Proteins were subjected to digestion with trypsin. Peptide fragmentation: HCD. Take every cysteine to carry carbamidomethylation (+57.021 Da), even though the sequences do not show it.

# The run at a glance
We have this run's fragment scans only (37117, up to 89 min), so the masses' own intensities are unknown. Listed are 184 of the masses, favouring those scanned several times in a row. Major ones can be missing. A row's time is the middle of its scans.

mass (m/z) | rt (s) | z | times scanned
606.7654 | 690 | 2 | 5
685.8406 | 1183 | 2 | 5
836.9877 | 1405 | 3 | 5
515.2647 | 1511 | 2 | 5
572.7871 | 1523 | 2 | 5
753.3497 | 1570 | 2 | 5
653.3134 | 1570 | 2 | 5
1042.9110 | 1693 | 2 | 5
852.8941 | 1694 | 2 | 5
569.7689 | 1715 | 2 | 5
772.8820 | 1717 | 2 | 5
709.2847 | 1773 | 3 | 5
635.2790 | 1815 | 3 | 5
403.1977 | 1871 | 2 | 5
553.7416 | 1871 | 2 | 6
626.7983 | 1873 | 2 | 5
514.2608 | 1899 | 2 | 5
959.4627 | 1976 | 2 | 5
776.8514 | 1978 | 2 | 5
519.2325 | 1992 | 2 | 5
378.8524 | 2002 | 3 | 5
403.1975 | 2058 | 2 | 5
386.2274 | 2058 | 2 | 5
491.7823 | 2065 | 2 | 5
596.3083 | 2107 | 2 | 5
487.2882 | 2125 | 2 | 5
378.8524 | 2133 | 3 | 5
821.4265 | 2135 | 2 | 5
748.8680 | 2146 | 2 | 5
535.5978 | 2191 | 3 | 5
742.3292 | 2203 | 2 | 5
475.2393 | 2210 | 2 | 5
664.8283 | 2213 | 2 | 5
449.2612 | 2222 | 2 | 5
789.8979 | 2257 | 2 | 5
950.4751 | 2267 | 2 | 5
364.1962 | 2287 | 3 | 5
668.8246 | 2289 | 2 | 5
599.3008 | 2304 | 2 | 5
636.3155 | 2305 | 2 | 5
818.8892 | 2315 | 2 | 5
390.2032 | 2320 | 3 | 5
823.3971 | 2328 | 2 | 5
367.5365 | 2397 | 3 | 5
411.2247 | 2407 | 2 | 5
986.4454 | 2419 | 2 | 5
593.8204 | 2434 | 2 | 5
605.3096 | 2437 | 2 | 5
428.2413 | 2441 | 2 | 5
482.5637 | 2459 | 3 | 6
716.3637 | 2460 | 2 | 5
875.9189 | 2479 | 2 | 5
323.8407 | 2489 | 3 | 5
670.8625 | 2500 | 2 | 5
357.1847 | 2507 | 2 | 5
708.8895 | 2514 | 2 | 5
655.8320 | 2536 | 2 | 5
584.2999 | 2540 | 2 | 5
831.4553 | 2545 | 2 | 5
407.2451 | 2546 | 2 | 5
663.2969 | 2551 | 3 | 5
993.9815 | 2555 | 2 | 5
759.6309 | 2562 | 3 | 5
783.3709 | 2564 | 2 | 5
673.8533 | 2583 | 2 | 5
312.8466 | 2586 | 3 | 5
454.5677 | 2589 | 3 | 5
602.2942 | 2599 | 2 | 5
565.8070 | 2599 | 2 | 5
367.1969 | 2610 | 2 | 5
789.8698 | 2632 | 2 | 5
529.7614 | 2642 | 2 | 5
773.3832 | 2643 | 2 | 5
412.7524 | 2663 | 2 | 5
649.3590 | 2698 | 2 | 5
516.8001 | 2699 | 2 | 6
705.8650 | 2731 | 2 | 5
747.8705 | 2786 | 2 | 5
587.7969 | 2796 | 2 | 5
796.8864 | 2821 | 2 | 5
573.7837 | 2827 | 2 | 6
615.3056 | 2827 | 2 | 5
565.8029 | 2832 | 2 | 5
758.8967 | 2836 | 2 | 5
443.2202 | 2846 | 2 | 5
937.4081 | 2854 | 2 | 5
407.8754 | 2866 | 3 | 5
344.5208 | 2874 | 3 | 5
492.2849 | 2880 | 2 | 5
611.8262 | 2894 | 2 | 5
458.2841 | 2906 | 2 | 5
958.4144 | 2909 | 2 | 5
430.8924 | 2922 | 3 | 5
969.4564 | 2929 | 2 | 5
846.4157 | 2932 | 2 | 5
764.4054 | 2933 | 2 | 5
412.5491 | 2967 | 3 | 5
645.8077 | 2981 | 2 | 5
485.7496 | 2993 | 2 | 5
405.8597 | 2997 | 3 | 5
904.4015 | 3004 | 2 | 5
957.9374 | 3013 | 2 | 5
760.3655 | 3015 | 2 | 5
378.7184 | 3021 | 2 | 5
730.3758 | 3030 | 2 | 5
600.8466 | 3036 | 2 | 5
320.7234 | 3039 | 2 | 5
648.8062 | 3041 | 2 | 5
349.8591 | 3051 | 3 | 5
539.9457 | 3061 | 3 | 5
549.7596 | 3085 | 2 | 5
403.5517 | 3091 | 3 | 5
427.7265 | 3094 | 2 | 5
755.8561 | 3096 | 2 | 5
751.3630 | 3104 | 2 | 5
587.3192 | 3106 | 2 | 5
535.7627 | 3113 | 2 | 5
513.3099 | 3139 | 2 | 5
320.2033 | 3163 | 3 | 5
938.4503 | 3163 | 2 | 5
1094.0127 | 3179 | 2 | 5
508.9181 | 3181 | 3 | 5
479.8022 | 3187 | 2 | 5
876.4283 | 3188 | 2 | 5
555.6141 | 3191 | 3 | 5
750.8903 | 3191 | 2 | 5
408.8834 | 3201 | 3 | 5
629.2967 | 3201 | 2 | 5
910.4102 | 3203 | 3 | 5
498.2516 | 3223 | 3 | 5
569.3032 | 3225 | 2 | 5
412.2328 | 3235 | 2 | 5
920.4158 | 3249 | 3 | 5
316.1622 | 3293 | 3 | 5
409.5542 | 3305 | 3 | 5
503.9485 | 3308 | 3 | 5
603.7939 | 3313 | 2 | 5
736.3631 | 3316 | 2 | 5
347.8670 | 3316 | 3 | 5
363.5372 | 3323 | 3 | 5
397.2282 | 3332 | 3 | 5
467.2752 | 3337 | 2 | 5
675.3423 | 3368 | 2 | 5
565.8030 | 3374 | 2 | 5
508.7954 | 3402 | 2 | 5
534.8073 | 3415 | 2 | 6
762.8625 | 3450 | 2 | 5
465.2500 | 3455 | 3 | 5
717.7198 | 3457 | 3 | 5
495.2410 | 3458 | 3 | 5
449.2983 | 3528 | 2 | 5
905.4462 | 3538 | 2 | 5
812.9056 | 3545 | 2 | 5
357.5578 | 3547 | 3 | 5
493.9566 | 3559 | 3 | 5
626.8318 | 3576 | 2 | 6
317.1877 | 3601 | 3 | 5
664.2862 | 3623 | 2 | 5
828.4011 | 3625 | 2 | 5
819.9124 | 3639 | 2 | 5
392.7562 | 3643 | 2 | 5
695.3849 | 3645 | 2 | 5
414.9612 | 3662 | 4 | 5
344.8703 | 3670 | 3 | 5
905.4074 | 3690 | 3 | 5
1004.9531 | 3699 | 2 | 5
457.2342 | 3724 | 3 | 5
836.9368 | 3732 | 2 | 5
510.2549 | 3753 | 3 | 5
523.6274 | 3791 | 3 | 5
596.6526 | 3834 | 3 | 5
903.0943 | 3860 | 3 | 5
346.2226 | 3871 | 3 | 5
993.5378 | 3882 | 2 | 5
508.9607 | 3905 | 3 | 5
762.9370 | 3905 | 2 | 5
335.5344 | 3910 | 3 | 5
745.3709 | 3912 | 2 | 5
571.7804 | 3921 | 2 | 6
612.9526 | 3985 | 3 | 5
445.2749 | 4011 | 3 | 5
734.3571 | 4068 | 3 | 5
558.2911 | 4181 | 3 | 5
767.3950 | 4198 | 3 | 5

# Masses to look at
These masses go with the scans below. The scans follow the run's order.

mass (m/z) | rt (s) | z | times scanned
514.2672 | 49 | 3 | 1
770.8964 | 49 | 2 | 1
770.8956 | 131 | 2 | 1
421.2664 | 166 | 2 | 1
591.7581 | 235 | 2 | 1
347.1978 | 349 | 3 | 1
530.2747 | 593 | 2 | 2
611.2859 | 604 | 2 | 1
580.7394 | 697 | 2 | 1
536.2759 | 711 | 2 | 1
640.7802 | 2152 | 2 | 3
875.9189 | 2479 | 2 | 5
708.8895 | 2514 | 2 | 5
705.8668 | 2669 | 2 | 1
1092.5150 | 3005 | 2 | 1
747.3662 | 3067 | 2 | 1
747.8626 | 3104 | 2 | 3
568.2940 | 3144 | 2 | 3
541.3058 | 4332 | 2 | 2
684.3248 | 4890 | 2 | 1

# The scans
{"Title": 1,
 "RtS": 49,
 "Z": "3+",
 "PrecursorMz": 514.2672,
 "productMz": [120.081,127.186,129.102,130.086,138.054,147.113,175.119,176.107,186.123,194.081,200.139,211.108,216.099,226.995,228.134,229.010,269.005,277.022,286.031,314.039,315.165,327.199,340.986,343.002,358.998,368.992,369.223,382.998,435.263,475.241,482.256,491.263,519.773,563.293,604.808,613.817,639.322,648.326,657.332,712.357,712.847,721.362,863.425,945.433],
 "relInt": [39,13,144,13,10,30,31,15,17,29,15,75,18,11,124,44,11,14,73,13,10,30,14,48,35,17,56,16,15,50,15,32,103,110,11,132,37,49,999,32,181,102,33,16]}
Matched peaks: y1 = 175.119, a2 = 200.139, b2-NH3 = 211.108, int(QS) = 216.099, b2 = 228.134, b3 = 315.165, y5^2+ = 327.199, y3 = 369.223, y8-H2O^2+ = 482.256, y8^2+ = 491.263, y9^2+ = 519.773, y10^2+ = 563.293, y11-H2O^2+ = 604.808, y11^2+ = 613.817, y12-H2O^2+ = 648.326, y12^2+ = 657.332, y13-H2O^2+ = 712.357, y13-NH3^2+ = 712.847, y13^2+ = 721.362
Putative IDs:
1. VQSTSGAQEQRPPR (prob. 99%)

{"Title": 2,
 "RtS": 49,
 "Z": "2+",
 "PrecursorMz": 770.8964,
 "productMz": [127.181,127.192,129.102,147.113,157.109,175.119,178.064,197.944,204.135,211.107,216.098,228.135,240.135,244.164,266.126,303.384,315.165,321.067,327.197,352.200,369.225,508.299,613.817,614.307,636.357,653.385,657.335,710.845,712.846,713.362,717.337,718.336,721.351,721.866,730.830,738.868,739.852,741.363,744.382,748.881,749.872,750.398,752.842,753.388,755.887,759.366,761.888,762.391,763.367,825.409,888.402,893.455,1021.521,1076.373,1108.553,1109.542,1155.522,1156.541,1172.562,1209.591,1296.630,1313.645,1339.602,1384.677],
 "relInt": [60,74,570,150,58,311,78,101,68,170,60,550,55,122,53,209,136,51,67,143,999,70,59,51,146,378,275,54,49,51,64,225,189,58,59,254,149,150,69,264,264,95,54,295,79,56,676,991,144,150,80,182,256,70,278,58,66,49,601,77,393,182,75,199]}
The same neutral mass as scan 1, at another charge and at about the same time. The peaks in common include that scan's b2, b3, y1, y3, y11^2+, y12^2+ and y13^2+.
Matched peaks: y1-H2O = 157.109, y1 = 175.119, b2-NH3 = 211.107, int(QS) = 216.098, b2 = 228.135, b3 = 315.165, y3-NH3 = 352.200, y3 = 369.225, y4-NH3 = 508.299, y11^2+ = 613.817, y5-NH3 = 636.357, y5 = 653.385, y12^2+ = 657.335, y13-NH3^2+ = 712.846, y13^2+ = 721.351, b8-H2O = 741.363, b8 = 759.366, p-H2O^2+ = 761.888, p-NH3^2+ = 762.391, b9 = 888.402, y7-NH3 = 893.455, y9-NH3 = 1021.521, y10-NH3 = 1108.553, b11-NH3 = 1155.522, b11 = 1172.562, y11-NH3 = 1209.591, y12-NH3 = 1296.630, y12 = 1313.645
Putative IDs:
1. VQSTSGAQEQRPPR (prob. 99%)

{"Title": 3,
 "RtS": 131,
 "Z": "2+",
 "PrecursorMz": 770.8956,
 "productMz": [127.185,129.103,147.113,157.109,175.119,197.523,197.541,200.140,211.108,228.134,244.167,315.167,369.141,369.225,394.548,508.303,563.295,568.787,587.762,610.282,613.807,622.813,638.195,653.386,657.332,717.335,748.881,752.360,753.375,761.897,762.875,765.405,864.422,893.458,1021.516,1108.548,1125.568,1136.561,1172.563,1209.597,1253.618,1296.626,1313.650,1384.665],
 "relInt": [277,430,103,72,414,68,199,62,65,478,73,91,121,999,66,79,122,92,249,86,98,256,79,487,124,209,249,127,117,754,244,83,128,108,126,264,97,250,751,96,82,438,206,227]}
The same precursor as scan 2. Recurring here: that scan's b3, b11, y1, y3, y5, y11^2+, y12 and y12^2+.
Matched peaks: y1-H2O = 157.109, y1 = 175.119, a2 = 200.140, b2-NH3 = 211.108, b2 = 228.134, b3 = 315.167, y3 = 369.225, y4-NH3 = 508.303, y10^2+ = 563.295, y11^2+ = 613.807, y5 = 653.386, y12^2+ = 657.332, p-H2O^2+ = 761.897, y6-NH3 = 765.405, y7-NH3 = 893.458, y9-NH3 = 1021.516, y10-NH3 = 1108.548, y10 = 1125.568, b11 = 1172.563, y11-NH3 = 1209.597, y12-NH3 = 1296.626, y12 = 1313.650
Putative IDs:
1. VQSTSGAQEQRPPR (prob. 90%)

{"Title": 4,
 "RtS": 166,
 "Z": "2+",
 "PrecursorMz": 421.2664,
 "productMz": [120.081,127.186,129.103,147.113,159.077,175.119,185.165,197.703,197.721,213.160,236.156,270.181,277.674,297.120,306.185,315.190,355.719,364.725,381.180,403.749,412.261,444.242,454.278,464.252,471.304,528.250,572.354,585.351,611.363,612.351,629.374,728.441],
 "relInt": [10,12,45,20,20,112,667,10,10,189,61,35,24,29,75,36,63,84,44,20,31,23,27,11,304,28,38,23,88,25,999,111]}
Matched peaks: int(GT) = 159.077, y1 = 175.119, a2 = 185.165, b2 = 213.160, y4^2+ = 236.156, b3 = 270.181, y5-H2O^2+ = 277.674, y6-H2O^2+ = 306.185, y6^2+ = 315.190, y7-H2O^2+ = 355.719, y7^2+ = 364.725, p-H2O^2+ = 412.261, y4-NH3 = 454.278, y4 = 471.304, y5 = 572.354, y6-H2O = 611.363, y6-NH3 = 612.351, y6 = 629.374, y7 = 728.441
Putative IDs:
1. LVGTPAKR (prob. 80%)

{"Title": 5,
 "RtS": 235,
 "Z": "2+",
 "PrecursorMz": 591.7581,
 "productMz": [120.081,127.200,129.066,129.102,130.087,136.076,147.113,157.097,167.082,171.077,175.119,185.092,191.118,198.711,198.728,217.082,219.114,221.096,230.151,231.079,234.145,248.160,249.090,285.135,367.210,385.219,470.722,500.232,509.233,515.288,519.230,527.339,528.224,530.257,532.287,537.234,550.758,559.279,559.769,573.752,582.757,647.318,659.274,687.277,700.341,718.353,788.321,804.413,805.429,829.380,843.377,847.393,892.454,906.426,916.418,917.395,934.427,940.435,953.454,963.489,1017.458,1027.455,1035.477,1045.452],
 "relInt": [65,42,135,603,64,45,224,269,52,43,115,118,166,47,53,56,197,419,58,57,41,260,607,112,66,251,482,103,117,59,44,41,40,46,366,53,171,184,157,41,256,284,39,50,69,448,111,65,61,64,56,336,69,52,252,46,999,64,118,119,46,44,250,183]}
Matched peaks: imm. F = 120.081, y1-H2O = 129.102, y1-NH3 = 130.087, y1 = 147.113, b2-CH4SO = 185.092, int(SE) = 217.082, a2 = 221.096, y2-H2O = 230.151, b2-H2O = 231.079, y2 = 248.160, b2 = 249.090, int(FH) = 285.135, y3-H2O = 367.210, y3 = 385.219, y9-H2O^2+ = 509.233, y4 = 532.287, p-H2O^2+ = 582.757, y5 = 647.318, y6-H2O = 700.341, y6 = 718.353, y7-H2O = 829.380, y7 = 847.393, y8-H2O = 916.418, y8-NH3 = 917.395, y8 = 934.427, y9-H2O = 1017.458, y9 = 1035.477
Putative IDs:
1. M[Oxidation]TSEADFHTK (prob. 99%)

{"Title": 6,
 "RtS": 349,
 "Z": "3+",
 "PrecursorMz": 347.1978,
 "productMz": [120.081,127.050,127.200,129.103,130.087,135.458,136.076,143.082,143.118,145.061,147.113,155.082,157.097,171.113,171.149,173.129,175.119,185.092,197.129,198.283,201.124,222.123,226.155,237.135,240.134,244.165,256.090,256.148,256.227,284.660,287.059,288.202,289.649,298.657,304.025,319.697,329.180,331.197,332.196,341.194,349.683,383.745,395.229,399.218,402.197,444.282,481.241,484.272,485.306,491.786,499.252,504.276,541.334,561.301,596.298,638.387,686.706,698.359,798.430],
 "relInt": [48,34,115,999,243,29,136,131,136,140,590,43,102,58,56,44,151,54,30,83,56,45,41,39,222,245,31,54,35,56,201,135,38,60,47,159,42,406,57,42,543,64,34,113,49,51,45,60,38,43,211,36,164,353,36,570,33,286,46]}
Matched peaks: b2-H2O = 127.050, y1-H2O = 129.103, y1-NH3 = 130.087, b2 = 145.061, y1 = 147.113, y3-H2O^2+ = 157.097, int(IS-CO) = 173.129, int(SP) = 185.092, int(IS) = 201.124, y2-H2O = 226.155, y2 = 244.165, b3-H2O = 256.090, b6-H2O^2+ = 289.649, b6^2+ = 298.657, y6^2+ = 319.697, y3 = 331.197, p-H2O^3+ = 341.194, y7^2+ = 383.745, int(PPIS) = 395.229, b4 = 402.197, y4 = 444.282, b5-H2O = 481.241, y9^2+ = 491.786, b5 = 499.252, y5 = 541.334, b6 = 596.298, y6 = 638.387
Putative IDs:
1. GSEKPPISPK (prob. 99%)

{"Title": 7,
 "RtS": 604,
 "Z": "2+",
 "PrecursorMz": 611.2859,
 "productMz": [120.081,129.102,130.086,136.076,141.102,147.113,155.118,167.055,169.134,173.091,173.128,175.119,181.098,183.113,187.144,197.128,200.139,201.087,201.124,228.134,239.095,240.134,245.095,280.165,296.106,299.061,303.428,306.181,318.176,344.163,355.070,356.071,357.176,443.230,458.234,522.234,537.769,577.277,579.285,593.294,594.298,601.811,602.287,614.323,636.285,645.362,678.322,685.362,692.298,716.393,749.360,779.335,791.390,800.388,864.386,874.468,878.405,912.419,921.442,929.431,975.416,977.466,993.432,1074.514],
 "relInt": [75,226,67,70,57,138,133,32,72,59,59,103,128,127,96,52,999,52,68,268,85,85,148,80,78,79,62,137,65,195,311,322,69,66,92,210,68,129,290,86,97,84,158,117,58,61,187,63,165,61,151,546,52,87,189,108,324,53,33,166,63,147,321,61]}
Matched peaks: y1-H2O = 129.102, y1-NH3 = 130.086, y1 = 147.113, a2 = 200.139, b2 = 228.134, y3 = 318.176, b3 = 357.176, y5-CH4SO = 458.234, y5 = 522.234, y7-CH4SO = 614.323, y7 = 678.322, y8-CH4SO = 685.362, y8 = 749.360, y9-CH4SO = 800.388, y9 = 864.386, y10-CH4SO = 929.431, y10-H2O = 975.416, y10 = 993.432
Putative IDs:
1. NIEDAGVGM[Oxidation]NGK picked at isotope +1 (prob. 99%)

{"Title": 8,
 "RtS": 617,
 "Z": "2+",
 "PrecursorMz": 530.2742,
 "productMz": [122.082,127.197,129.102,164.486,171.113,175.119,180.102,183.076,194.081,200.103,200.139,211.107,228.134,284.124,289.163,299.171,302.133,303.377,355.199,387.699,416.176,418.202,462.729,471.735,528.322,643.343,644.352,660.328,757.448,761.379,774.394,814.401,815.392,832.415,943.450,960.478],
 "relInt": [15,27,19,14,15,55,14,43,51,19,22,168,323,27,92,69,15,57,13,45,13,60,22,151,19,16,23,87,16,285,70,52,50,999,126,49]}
Matched peaks: y1 = 175.119, int(QA) = 200.103, a2 = 200.139, b2-NH3 = 211.107, b2 = 228.134, int(ATE-H2O) = 284.124, y2 = 289.163, b3 = 299.171, int(ATE) = 302.133, y3 = 418.202, y8-H2O^2+ = 471.735, y5 = 660.328, y6 = 761.379, y7-H2O = 814.401, y7-NH3 = 815.392, y7 = 832.415, y8-NH3 = 943.450, y8 = 960.478
Putative IDs:
1. VQATELENR (prob. 99%)

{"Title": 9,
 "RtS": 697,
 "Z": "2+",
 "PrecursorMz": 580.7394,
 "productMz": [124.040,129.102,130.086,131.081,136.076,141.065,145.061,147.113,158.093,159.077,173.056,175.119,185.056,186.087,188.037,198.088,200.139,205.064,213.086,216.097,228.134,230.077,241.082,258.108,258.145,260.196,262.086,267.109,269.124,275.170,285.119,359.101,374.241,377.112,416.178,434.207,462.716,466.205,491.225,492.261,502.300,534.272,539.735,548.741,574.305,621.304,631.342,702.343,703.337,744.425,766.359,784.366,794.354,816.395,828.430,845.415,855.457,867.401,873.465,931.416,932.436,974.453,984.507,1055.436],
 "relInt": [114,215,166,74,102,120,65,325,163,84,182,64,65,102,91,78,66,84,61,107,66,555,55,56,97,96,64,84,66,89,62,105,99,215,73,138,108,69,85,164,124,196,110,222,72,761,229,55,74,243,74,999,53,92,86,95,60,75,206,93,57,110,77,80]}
Matched peaks: y1-H2O = 129.102, y1-NH3 = 130.086, imm. Y = 136.076, a2 = 145.061, y1 = 147.113, b2 = 173.056, int(NL-CO) = 200.139, int(GM[Oxidation]) = 205.064, int(NL) = 228.134, b3 = 230.077, y2 = 260.196, int(GGM[Oxidation]) = 262.086, b4-H2O = 359.101, y3 = 374.241, b4 = 377.112, y7-CH4SO^2+ = 434.207, y7^2+ = 466.205, y4 = 534.272, p-CH4SO^2+ = 548.741, y5 = 621.304, y6-H2O = 766.359, y6 = 784.366, y7-CH4SO = 867.401
Putative IDs:
1. DGGM[Oxidation]YSCNLK (prob. 99%)

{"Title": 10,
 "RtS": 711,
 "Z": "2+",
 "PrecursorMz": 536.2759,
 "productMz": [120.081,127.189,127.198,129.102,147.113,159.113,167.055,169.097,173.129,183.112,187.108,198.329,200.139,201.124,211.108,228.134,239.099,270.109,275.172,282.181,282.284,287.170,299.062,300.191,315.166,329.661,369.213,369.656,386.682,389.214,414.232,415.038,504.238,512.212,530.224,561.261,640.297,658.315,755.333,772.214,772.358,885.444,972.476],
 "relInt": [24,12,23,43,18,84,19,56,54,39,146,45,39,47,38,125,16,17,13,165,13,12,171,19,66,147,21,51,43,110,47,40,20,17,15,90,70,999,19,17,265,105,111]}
Matched peaks: y1-H2O = 129.102, y1 = 147.113, a2 = 159.113, b2-H2O = 169.097, b2 = 187.108, y2-H2O = 200.139, y2-NH3 = 201.124, int(LN) = 228.134, int(PGD) = 270.109, y3 = 275.172, b3-H2O = 282.181, b3 = 300.191, y4-NH3 = 315.166, y8^2+ = 329.661, y9^2+ = 386.682, y5 = 389.214, b4 = 414.232, y6 = 504.238, y7 = 561.261, y8 = 658.315, y9-NH3 = 755.333, y9 = 772.358, y10 = 885.444, y11 = 972.476
Putative IDs:
1. VSLNPGDGGGAK (prob. 99%)

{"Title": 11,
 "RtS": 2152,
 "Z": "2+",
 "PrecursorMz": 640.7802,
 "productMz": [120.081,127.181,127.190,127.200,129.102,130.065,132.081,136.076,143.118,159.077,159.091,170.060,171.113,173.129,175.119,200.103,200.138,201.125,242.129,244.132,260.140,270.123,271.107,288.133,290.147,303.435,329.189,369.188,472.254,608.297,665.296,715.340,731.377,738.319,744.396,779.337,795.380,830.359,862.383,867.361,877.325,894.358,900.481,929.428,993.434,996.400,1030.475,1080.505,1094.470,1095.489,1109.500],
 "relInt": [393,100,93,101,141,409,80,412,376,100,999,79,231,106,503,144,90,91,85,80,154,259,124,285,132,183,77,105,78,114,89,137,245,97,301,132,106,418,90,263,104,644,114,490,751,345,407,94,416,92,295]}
Matched peaks: imm. W = 159.091, y1 = 175.119, a2 = 260.140, b2-H2O = 270.123, b2 = 288.133, y2 = 290.147, b3-H2O = 369.188, y4-CH4SO = 472.254, y5 = 665.296, y6-CH4SO = 715.340, y6 = 779.337, y7-CH4SO = 830.359, y7-NH3 = 877.325, y7 = 894.358, y8-CH4SO = 929.428, y8 = 993.434, y9-CH4SO = 1030.475, y9 = 1094.470
Putative IDs:
1. WTVDNEM[Oxidation]VDR (prob. 99%)

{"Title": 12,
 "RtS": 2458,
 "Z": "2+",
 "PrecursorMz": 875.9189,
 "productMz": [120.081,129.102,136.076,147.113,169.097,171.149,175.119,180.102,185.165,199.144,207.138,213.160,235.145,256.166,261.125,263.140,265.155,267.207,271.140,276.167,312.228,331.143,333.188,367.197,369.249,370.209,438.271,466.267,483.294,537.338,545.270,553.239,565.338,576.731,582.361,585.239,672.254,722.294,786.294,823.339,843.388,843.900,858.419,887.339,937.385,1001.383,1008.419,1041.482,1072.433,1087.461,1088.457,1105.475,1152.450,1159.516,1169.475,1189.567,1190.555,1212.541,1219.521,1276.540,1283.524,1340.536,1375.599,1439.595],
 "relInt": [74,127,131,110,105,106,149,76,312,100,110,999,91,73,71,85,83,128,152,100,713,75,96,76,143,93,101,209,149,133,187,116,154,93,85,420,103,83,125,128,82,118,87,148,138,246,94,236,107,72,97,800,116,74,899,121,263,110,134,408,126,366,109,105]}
Matched peaks: y1-H2O = 129.102, y1 = 147.113, int(PA) = 169.097, int(VV-CO) = 171.149, a2 = 185.165, int(VV) = 199.144, b2 = 213.160, int(VVG) = 256.166, int(VGN) = 271.140, b3 = 312.228, int(LVVG) = 369.249, int(VVGN) = 370.209, y10-CH4SO^2+ = 553.239, b6-NH3 = 565.338, y10-NH3^2+ = 576.731, b6 = 582.361, y10^2+ = 585.239, y5 = 672.254, y6-CH4SO = 722.294, y6 = 786.294, y7-CH4SO = 823.339, y7 = 887.339, y8-CH4SO = 937.385, y8 = 1001.383, y9-CH4SO = 1008.419, y9 = 1072.433, y10-CH4SO = 1105.475, y10-NH3 = 1152.450, y10 = 1169.475, y11-CH4SO = 1219.521, y12-CH4SO = 1276.540, y11 = 1283.524, y12 = 1340.536, y13 = 1439.595
Putative IDs:
1. VLVVGNPANTNCM[Oxidation]M[Oxidation]AK (prob. 99%)

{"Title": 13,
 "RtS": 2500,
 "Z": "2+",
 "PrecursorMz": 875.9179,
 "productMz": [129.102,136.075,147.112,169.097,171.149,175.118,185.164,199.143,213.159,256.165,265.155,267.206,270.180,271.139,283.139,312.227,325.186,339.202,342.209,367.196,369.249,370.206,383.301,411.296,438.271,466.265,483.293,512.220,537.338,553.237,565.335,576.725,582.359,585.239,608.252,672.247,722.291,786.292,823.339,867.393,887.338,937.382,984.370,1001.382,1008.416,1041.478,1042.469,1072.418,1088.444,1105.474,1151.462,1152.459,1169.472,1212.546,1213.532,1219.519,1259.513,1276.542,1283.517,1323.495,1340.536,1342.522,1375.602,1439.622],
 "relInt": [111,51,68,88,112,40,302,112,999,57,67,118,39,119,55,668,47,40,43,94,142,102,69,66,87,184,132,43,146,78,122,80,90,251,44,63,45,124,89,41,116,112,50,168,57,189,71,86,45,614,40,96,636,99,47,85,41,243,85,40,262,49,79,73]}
Same precursor as scan 12. The peaks in common include scan 12's y6, y7, y8, y9, y10, y10^2+, y11 and y12.
Matched peaks: y1-H2O = 129.102, y1 = 147.112, int(PA) = 169.097, int(VV-CO) = 171.149, a2 = 185.164, int(VV) = 199.143, b2 = 213.159, int(VVG) = 256.165, int(VGN) = 271.139, int(NPA) = 283.139, b3 = 312.227, int(LVVG) = 369.249, int(VVGN) = 370.206, a4 = 383.301, b4 = 411.296, y4 = 512.220, y10-CH4SO^2+ = 553.237, b6-NH3 = 565.335, y10-NH3^2+ = 576.725, b6 = 582.359, y10^2+ = 585.239, y5-CH4SO = 608.252, y5 = 672.247, y6-CH4SO = 722.291, y6 = 786.292, y7-CH4SO = 823.339, y7 = 887.338, y8-CH4SO = 937.382, y8 = 1001.382, y9-CH4SO = 1008.416, y9 = 1072.418, y10-CH4SO = 1105.474, y10-H2O = 1151.462, y10 = 1169.472, y11-CH4SO = 1219.519, y12-CH4SO = 1276.542, y11 = 1283.517, y12 = 1340.536, y13-CH4SO = 1375.602
Putative IDs:
1. VLVVGNPANTNCM[Oxidation]M[Oxidation]AK (prob. 99%)

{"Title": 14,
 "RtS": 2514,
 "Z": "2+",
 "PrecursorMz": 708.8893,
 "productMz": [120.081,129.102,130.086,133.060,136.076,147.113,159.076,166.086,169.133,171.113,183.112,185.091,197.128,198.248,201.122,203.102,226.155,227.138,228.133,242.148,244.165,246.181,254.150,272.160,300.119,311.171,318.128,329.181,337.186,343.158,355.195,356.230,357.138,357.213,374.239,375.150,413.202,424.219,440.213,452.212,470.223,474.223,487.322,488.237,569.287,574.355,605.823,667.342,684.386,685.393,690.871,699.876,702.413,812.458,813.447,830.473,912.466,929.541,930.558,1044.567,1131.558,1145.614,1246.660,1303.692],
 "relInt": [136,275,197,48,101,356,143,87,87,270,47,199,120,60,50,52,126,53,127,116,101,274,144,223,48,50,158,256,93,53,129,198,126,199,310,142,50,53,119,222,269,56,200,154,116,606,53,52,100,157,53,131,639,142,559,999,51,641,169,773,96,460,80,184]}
Matched peaks: y1-H2O = 129.102, y1-NH3 = 130.086, y1 = 147.113, int(GT) = 159.076, b2 = 171.113, int(SI-H2O) = 183.112, int(TT-H2O) = 185.091, int(SI) = 201.122, int(TT) = 203.102, int(VQ) = 228.133, int(IQ) = 242.148, a3 = 244.165, y2 = 246.181, b3-H2O = 254.150, b3 = 272.160, int(TTD-H2O) = 300.119, int(QSI-H2O) = 311.171, int(TTD) = 318.128, int(QSI) = 329.181, b4-H2O = 355.195, y3-H2O = 356.230, y3-NH3 = 357.213, y3 = 374.239, int(GTTD) = 375.150, b5-H2O = 470.223, y4 = 487.322, b5 = 488.237, b6-H2O = 569.287, y5 = 574.355, y6-NH3 = 685.393, p-H2O^2+ = 699.876, y6 = 702.413, y7-H2O = 812.458, y7-NH3 = 813.447, y7 = 830.473, y8 = 929.541, y9 = 1044.567, y10 = 1145.614, y11 = 1246.660, y12 = 1303.692
Putative IDs:
1. LGTTDVQQSIQVK (prob. 99%)

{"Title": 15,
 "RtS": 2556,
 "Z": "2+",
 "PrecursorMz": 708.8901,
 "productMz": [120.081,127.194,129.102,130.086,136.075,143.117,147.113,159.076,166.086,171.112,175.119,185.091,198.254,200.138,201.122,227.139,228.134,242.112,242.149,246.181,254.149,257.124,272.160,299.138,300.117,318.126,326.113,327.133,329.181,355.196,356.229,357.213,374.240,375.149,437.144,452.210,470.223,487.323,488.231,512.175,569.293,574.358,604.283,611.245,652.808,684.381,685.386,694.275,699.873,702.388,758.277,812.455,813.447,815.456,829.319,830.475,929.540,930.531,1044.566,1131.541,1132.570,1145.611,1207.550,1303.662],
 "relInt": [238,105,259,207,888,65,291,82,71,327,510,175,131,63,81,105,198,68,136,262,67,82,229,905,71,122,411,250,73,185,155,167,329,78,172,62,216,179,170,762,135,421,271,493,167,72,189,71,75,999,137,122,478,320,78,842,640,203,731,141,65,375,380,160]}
Same precursor as scan 14. Shared peaks include scan 14's y2, y3, y4, y5, y7, y8, y9 and y10.
Matched peaks: y1-H2O = 129.102, y1-NH3 = 130.086, a2 = 143.117, y1 = 147.113, int(GT) = 159.076, b2 = 171.112, int(VQ-CO) = 200.138, int(SI) = 201.122, int(VQ) = 228.134, int(IQ) = 242.149, y2 = 246.181, b3-H2O = 254.149, int(QQ) = 257.124, b3 = 272.160, int(TTD-H2O) = 300.117, int(TTD) = 318.126, int(QSI) = 329.181, b4-H2O = 355.196, y3-H2O = 356.229, y3-NH3 = 357.213, y3 = 374.240, int(GTTD) = 375.149, b5-H2O = 470.223, y4 = 487.323, b5 = 488.231, b6-H2O = 569.293, y5 = 574.358, y6-NH3 = 685.386, p-H2O^2+ = 699.873, y7-H2O = 812.455, y7-NH3 = 813.447, y7 = 830.475, y8 = 929.540, y9 = 1044.566, y10 = 1145.611
Putative IDs:
1. LGTTDVQQSIQVK (prob. 99%)

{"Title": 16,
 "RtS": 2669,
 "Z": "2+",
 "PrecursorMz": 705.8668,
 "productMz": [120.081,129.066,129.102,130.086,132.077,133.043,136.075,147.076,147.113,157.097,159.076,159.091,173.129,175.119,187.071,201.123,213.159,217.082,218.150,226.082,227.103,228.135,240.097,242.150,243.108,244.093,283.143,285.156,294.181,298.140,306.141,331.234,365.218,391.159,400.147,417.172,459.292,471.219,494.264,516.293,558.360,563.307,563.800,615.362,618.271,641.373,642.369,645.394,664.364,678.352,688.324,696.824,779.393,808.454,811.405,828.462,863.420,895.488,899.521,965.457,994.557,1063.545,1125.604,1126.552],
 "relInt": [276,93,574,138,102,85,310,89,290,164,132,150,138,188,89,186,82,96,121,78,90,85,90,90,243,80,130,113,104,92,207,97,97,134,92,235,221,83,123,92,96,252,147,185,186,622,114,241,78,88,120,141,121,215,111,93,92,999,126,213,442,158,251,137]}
Matched peaks: a2 = 159.076, y1 = 175.119, b2 = 187.071, y5 = 516.293, y11^2+ = 563.307, y6 = 615.362, y8 = 828.462, y9 = 899.521, y11 = 1125.604
Putative IDs:
1. ADVPEANVVGQVGR (prob. 90%)
Probable co-eluting peptide: GVQCGEDAVEAFK [z=2] - y1 = 147.113, b2 = 157.097, b3 = 285.156, y2 = 294.181, y3 = 365.218, y4 = 494.264, y7 = 779.393, y9 = 965.457

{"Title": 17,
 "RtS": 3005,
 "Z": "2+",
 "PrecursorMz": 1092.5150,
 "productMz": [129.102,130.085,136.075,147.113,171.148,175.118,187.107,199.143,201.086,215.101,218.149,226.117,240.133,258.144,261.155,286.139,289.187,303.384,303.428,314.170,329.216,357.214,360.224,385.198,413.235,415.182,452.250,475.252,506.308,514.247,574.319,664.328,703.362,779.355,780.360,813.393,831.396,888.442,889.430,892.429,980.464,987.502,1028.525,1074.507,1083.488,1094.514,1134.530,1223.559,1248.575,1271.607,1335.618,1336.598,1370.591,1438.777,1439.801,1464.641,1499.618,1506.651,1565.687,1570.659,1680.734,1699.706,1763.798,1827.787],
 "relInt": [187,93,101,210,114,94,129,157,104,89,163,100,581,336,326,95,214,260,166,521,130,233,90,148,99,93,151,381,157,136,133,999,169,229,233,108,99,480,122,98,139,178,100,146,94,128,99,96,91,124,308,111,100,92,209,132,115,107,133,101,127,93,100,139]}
Matched peaks: y1-H2O = 129.102, y1-NH3 = 130.085, y1 = 147.113, b3-H2O = 240.133, b3 = 258.144, y2 = 261.155, a4 = 329.216, b4 = 357.214, y3 = 360.224, y4 = 475.252, y5 = 574.319, y6 = 703.362, b8-H2O = 831.396, y8 = 888.442, y9 = 987.502, p-H2O^2+ = 1083.488, y10 = 1134.530, y11 = 1248.575, y12 = 1335.618, b13-NH3 = 1336.598, y13 = 1464.641, y14 = 1565.687, y15 = 1680.734, y16-CH4SO = 1763.798, y16 = 1827.787
Putative IDs:
1. GTVVFDTESNM[Oxidation]VGQEVDVNK (prob. 99%)
Probable co-eluting peptide: VVDVAEAEM[Oxidation]ENSLDPDYAAK [z=2] - b2 = 199.143, y2 = 218.149, y3 = 289.187, b3 = 314.170, b4 = 413.235, y4 = 452.250, y6 = 664.328, y7 = 779.355, b8 = 813.393

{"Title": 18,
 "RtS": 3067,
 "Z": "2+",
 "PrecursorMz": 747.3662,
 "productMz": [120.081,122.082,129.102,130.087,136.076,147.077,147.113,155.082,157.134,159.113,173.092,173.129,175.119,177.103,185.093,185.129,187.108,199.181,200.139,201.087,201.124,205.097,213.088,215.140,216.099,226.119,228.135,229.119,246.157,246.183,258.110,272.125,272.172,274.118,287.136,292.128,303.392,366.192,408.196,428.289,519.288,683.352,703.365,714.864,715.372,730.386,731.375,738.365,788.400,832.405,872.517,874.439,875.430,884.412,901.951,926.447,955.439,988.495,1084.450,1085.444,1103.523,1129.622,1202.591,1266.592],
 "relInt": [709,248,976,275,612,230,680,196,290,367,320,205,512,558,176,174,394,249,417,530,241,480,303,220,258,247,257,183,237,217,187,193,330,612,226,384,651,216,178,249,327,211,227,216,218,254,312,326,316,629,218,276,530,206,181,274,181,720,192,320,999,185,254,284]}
Matched peaks: imm. F = 120.081, y1-H2O = 129.102, y1-NH3 = 130.087, y1 = 147.113, a2 = 177.103, b2 = 205.097, y2 = 246.183, int(VDG) = 272.125, b3-H2O = 274.118, b3 = 292.128, y7-NH3^2+ = 408.196, y6 = 703.365, y7 = 832.405, y9 = 988.495, y10 = 1103.523, y11 = 1202.591
Putative IDs:
1. GFSVDGVENEDVVK (prob. 90%)

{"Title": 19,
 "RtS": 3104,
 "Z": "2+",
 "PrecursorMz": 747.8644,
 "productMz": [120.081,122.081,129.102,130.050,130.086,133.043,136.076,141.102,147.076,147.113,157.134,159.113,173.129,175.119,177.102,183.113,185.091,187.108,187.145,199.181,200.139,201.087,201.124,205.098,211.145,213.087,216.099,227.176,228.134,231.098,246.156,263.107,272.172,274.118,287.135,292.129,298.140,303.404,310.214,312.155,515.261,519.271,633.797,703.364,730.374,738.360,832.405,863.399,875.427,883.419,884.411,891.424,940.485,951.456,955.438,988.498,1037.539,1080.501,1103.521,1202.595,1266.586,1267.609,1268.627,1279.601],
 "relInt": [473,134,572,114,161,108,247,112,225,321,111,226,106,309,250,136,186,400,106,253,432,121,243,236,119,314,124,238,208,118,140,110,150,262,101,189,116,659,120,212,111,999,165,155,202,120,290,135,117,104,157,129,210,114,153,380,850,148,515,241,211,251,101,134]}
Matched peaks: imm. F = 120.081, y1-H2O = 129.102, y1-NH3 = 130.086, y1 = 147.113, a2 = 177.102, b2 = 205.098, b3-H2O = 274.118, b3 = 292.129, y6 = 703.364, p-H2O^2+ = 738.360, y7 = 832.405, y9 = 988.498, y10 = 1103.521, y11 = 1202.595
Putative IDs:
1. GFSVDGVENEDVVK picked at isotope +1 (prob. 99%)

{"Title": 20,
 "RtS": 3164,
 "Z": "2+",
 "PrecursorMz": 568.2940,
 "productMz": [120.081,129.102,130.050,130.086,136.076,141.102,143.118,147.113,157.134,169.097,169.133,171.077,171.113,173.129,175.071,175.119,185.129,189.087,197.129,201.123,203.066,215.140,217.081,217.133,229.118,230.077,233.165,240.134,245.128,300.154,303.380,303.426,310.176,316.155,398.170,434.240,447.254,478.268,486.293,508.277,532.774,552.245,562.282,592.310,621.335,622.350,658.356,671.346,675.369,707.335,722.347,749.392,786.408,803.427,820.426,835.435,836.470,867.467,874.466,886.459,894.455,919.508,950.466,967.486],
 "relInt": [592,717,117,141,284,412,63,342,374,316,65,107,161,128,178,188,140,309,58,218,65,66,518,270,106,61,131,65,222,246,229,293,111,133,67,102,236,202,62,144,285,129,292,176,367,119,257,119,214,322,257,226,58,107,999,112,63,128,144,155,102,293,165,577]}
Matched peaks: imm. F = 120.081, y1-H2O = 129.102, y1-NH3 = 130.086, imm. Y = 136.076, a2 = 141.102, y1 = 147.113, b2 = 169.097, y2 = 310.176, y4 = 478.268, y9^2+ = 532.774, y5 = 592.310, y6 = 707.335, y7 = 820.426, y8-NH3 = 950.466, y8 = 967.486
Putative IDs:
1. APFIDNPAYK (prob. 90%)

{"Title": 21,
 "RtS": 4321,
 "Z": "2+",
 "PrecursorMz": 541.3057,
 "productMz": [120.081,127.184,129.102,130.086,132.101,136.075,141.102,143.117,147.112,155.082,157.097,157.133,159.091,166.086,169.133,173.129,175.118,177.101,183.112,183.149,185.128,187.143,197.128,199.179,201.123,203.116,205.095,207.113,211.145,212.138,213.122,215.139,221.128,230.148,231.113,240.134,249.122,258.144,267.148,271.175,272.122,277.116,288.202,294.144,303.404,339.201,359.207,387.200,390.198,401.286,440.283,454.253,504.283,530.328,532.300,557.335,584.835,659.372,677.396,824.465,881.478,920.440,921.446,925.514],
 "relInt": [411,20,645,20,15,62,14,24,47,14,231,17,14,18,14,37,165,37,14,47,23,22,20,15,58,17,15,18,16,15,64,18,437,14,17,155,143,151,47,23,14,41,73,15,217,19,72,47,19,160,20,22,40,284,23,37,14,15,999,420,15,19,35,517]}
Matched peaks: imm. F = 120.081, a2 = 129.102, b2 = 157.097, int(VT-CO) = 173.129, y1 = 175.118, int(VT-H2O) = 183.112, int(VT) = 201.123, int(TF-CO) = 221.128, a3 = 230.148, int(TF-H2O) = 231.113, b3-H2O = 240.134, int(TF) = 249.122, b3 = 258.144, y2-NH3 = 271.175, int(FE) = 277.116, y2 = 288.202, y5^2+ = 339.201, b4-H2O = 387.200, int(FEL) = 390.198, y3 = 401.286, y7-H2O^2+ = 454.253, y8-NH3^2+ = 504.283, y4 = 530.328, p-H2O^2+ = 532.300, y5 = 677.396, y6 = 824.465, y7 = 925.514
Putative IDs:
1. GVTFFELIR (prob. 99%)

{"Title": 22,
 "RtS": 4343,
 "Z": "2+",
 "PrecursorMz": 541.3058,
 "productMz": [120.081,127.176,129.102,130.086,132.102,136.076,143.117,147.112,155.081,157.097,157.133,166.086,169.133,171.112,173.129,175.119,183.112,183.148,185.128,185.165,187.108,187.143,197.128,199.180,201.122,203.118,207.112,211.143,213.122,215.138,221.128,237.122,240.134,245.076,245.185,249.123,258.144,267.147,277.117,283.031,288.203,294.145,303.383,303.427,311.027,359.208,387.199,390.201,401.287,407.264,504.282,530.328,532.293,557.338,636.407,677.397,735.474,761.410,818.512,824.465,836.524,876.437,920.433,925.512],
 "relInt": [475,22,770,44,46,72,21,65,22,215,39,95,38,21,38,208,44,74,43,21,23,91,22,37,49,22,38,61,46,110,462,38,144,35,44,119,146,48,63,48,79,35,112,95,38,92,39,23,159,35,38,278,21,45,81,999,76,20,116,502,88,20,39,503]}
The same precursor as scan 21 and at about the same time. The peaks in common include scan 21's b3, y1, y2, y3, y4, y5, y6 and y7.
Matched peaks: imm. F = 120.081, a2 = 129.102, b2 = 157.097, int(VT-CO) = 173.129, y1 = 175.119, int(VT-H2O) = 183.112, int(VT) = 201.122, int(TF-CO) = 221.128, b3-H2O = 240.134, int(TF) = 249.123, b3 = 258.144, int(FE) = 277.117, y2 = 288.203, b4-H2O = 387.199, int(FEL) = 390.201, y3 = 401.287, y8-NH3^2+ = 504.282, y4 = 530.328, y5 = 677.397, y6 = 824.465, y7 = 925.512
Putative IDs:
1. GVTFFELIR (prob. 99%)

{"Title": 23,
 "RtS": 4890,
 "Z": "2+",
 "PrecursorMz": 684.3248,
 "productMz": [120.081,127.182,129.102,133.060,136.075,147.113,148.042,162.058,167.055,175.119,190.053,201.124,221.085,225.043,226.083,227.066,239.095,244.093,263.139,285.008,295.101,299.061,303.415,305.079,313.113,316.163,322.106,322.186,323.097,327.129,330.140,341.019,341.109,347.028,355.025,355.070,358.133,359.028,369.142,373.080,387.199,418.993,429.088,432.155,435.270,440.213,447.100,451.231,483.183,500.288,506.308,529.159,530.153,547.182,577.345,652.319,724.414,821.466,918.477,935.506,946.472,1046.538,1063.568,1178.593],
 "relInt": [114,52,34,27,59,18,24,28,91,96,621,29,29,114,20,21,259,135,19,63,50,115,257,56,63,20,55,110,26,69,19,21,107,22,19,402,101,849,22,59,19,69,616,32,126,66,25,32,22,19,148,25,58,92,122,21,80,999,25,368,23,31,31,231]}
Matched peaks: imm. F = 120.081, a1 = 162.058, y1 = 175.119, b1 = 190.053, int(DQ) = 244.093, b2 = 305.079, int(PFA) = 316.163, y2 = 322.186, int(DQN) = 358.133, b3-CH4SO = 369.142, int(PFAA) = 387.199, y3 = 435.270, b4-CH4SO = 483.183, int(PFAAL) = 500.288, y4 = 506.308, b4-NH3 = 530.153, b4 = 547.182, y5 = 577.345, p-CH4SO^2+ = 652.319, y6 = 724.414, y7 = 821.466, y8-NH3 = 918.477, y8 = 935.506, y9-NH3 = 1046.538, y9 = 1063.568, y10 = 1178.593
Putative IDs:
1. [Acetyl]-M[Oxidation]DQNPFAALFR (prob. 99%)

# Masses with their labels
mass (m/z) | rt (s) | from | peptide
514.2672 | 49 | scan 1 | VQSTSGAQEQRPPR
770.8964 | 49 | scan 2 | VQSTSGAQEQRPPR
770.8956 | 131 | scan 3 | VQSTSGAQEQRPPR
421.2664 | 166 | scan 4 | LVGTPAKR (uncertain)
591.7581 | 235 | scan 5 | M[Oxidation]TSEADFHTK
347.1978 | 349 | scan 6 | GSEKPPISPK
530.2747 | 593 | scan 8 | VQATELENR
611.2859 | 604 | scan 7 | NIEDAGVGM[Oxidation]NGK picked at isotope +1
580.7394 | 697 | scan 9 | DGGM[Oxidation]YSCNLK
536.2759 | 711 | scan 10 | VSLNPGDGGGAK
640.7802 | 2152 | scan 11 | WTVDNEM[Oxidation]VDR
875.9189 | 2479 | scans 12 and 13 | VLVVGNPANTNCM[Oxidation]M[Oxidation]AK
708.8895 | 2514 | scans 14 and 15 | LGTTDVQQSIQVK
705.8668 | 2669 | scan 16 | ADVPEANVVGQVGR
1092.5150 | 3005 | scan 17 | GTVVFDTESNM[Oxidation]VGQEVDVNK
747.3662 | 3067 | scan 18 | GFSVDGVENEDVVK
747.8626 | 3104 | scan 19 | GFSVDGVENEDVVK picked at isotope +1
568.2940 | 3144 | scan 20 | APFIDNPAYK
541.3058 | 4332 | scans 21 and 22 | GVTFFELIR
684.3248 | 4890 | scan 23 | [Acetyl]-M[Oxidation]DQNPFAALFR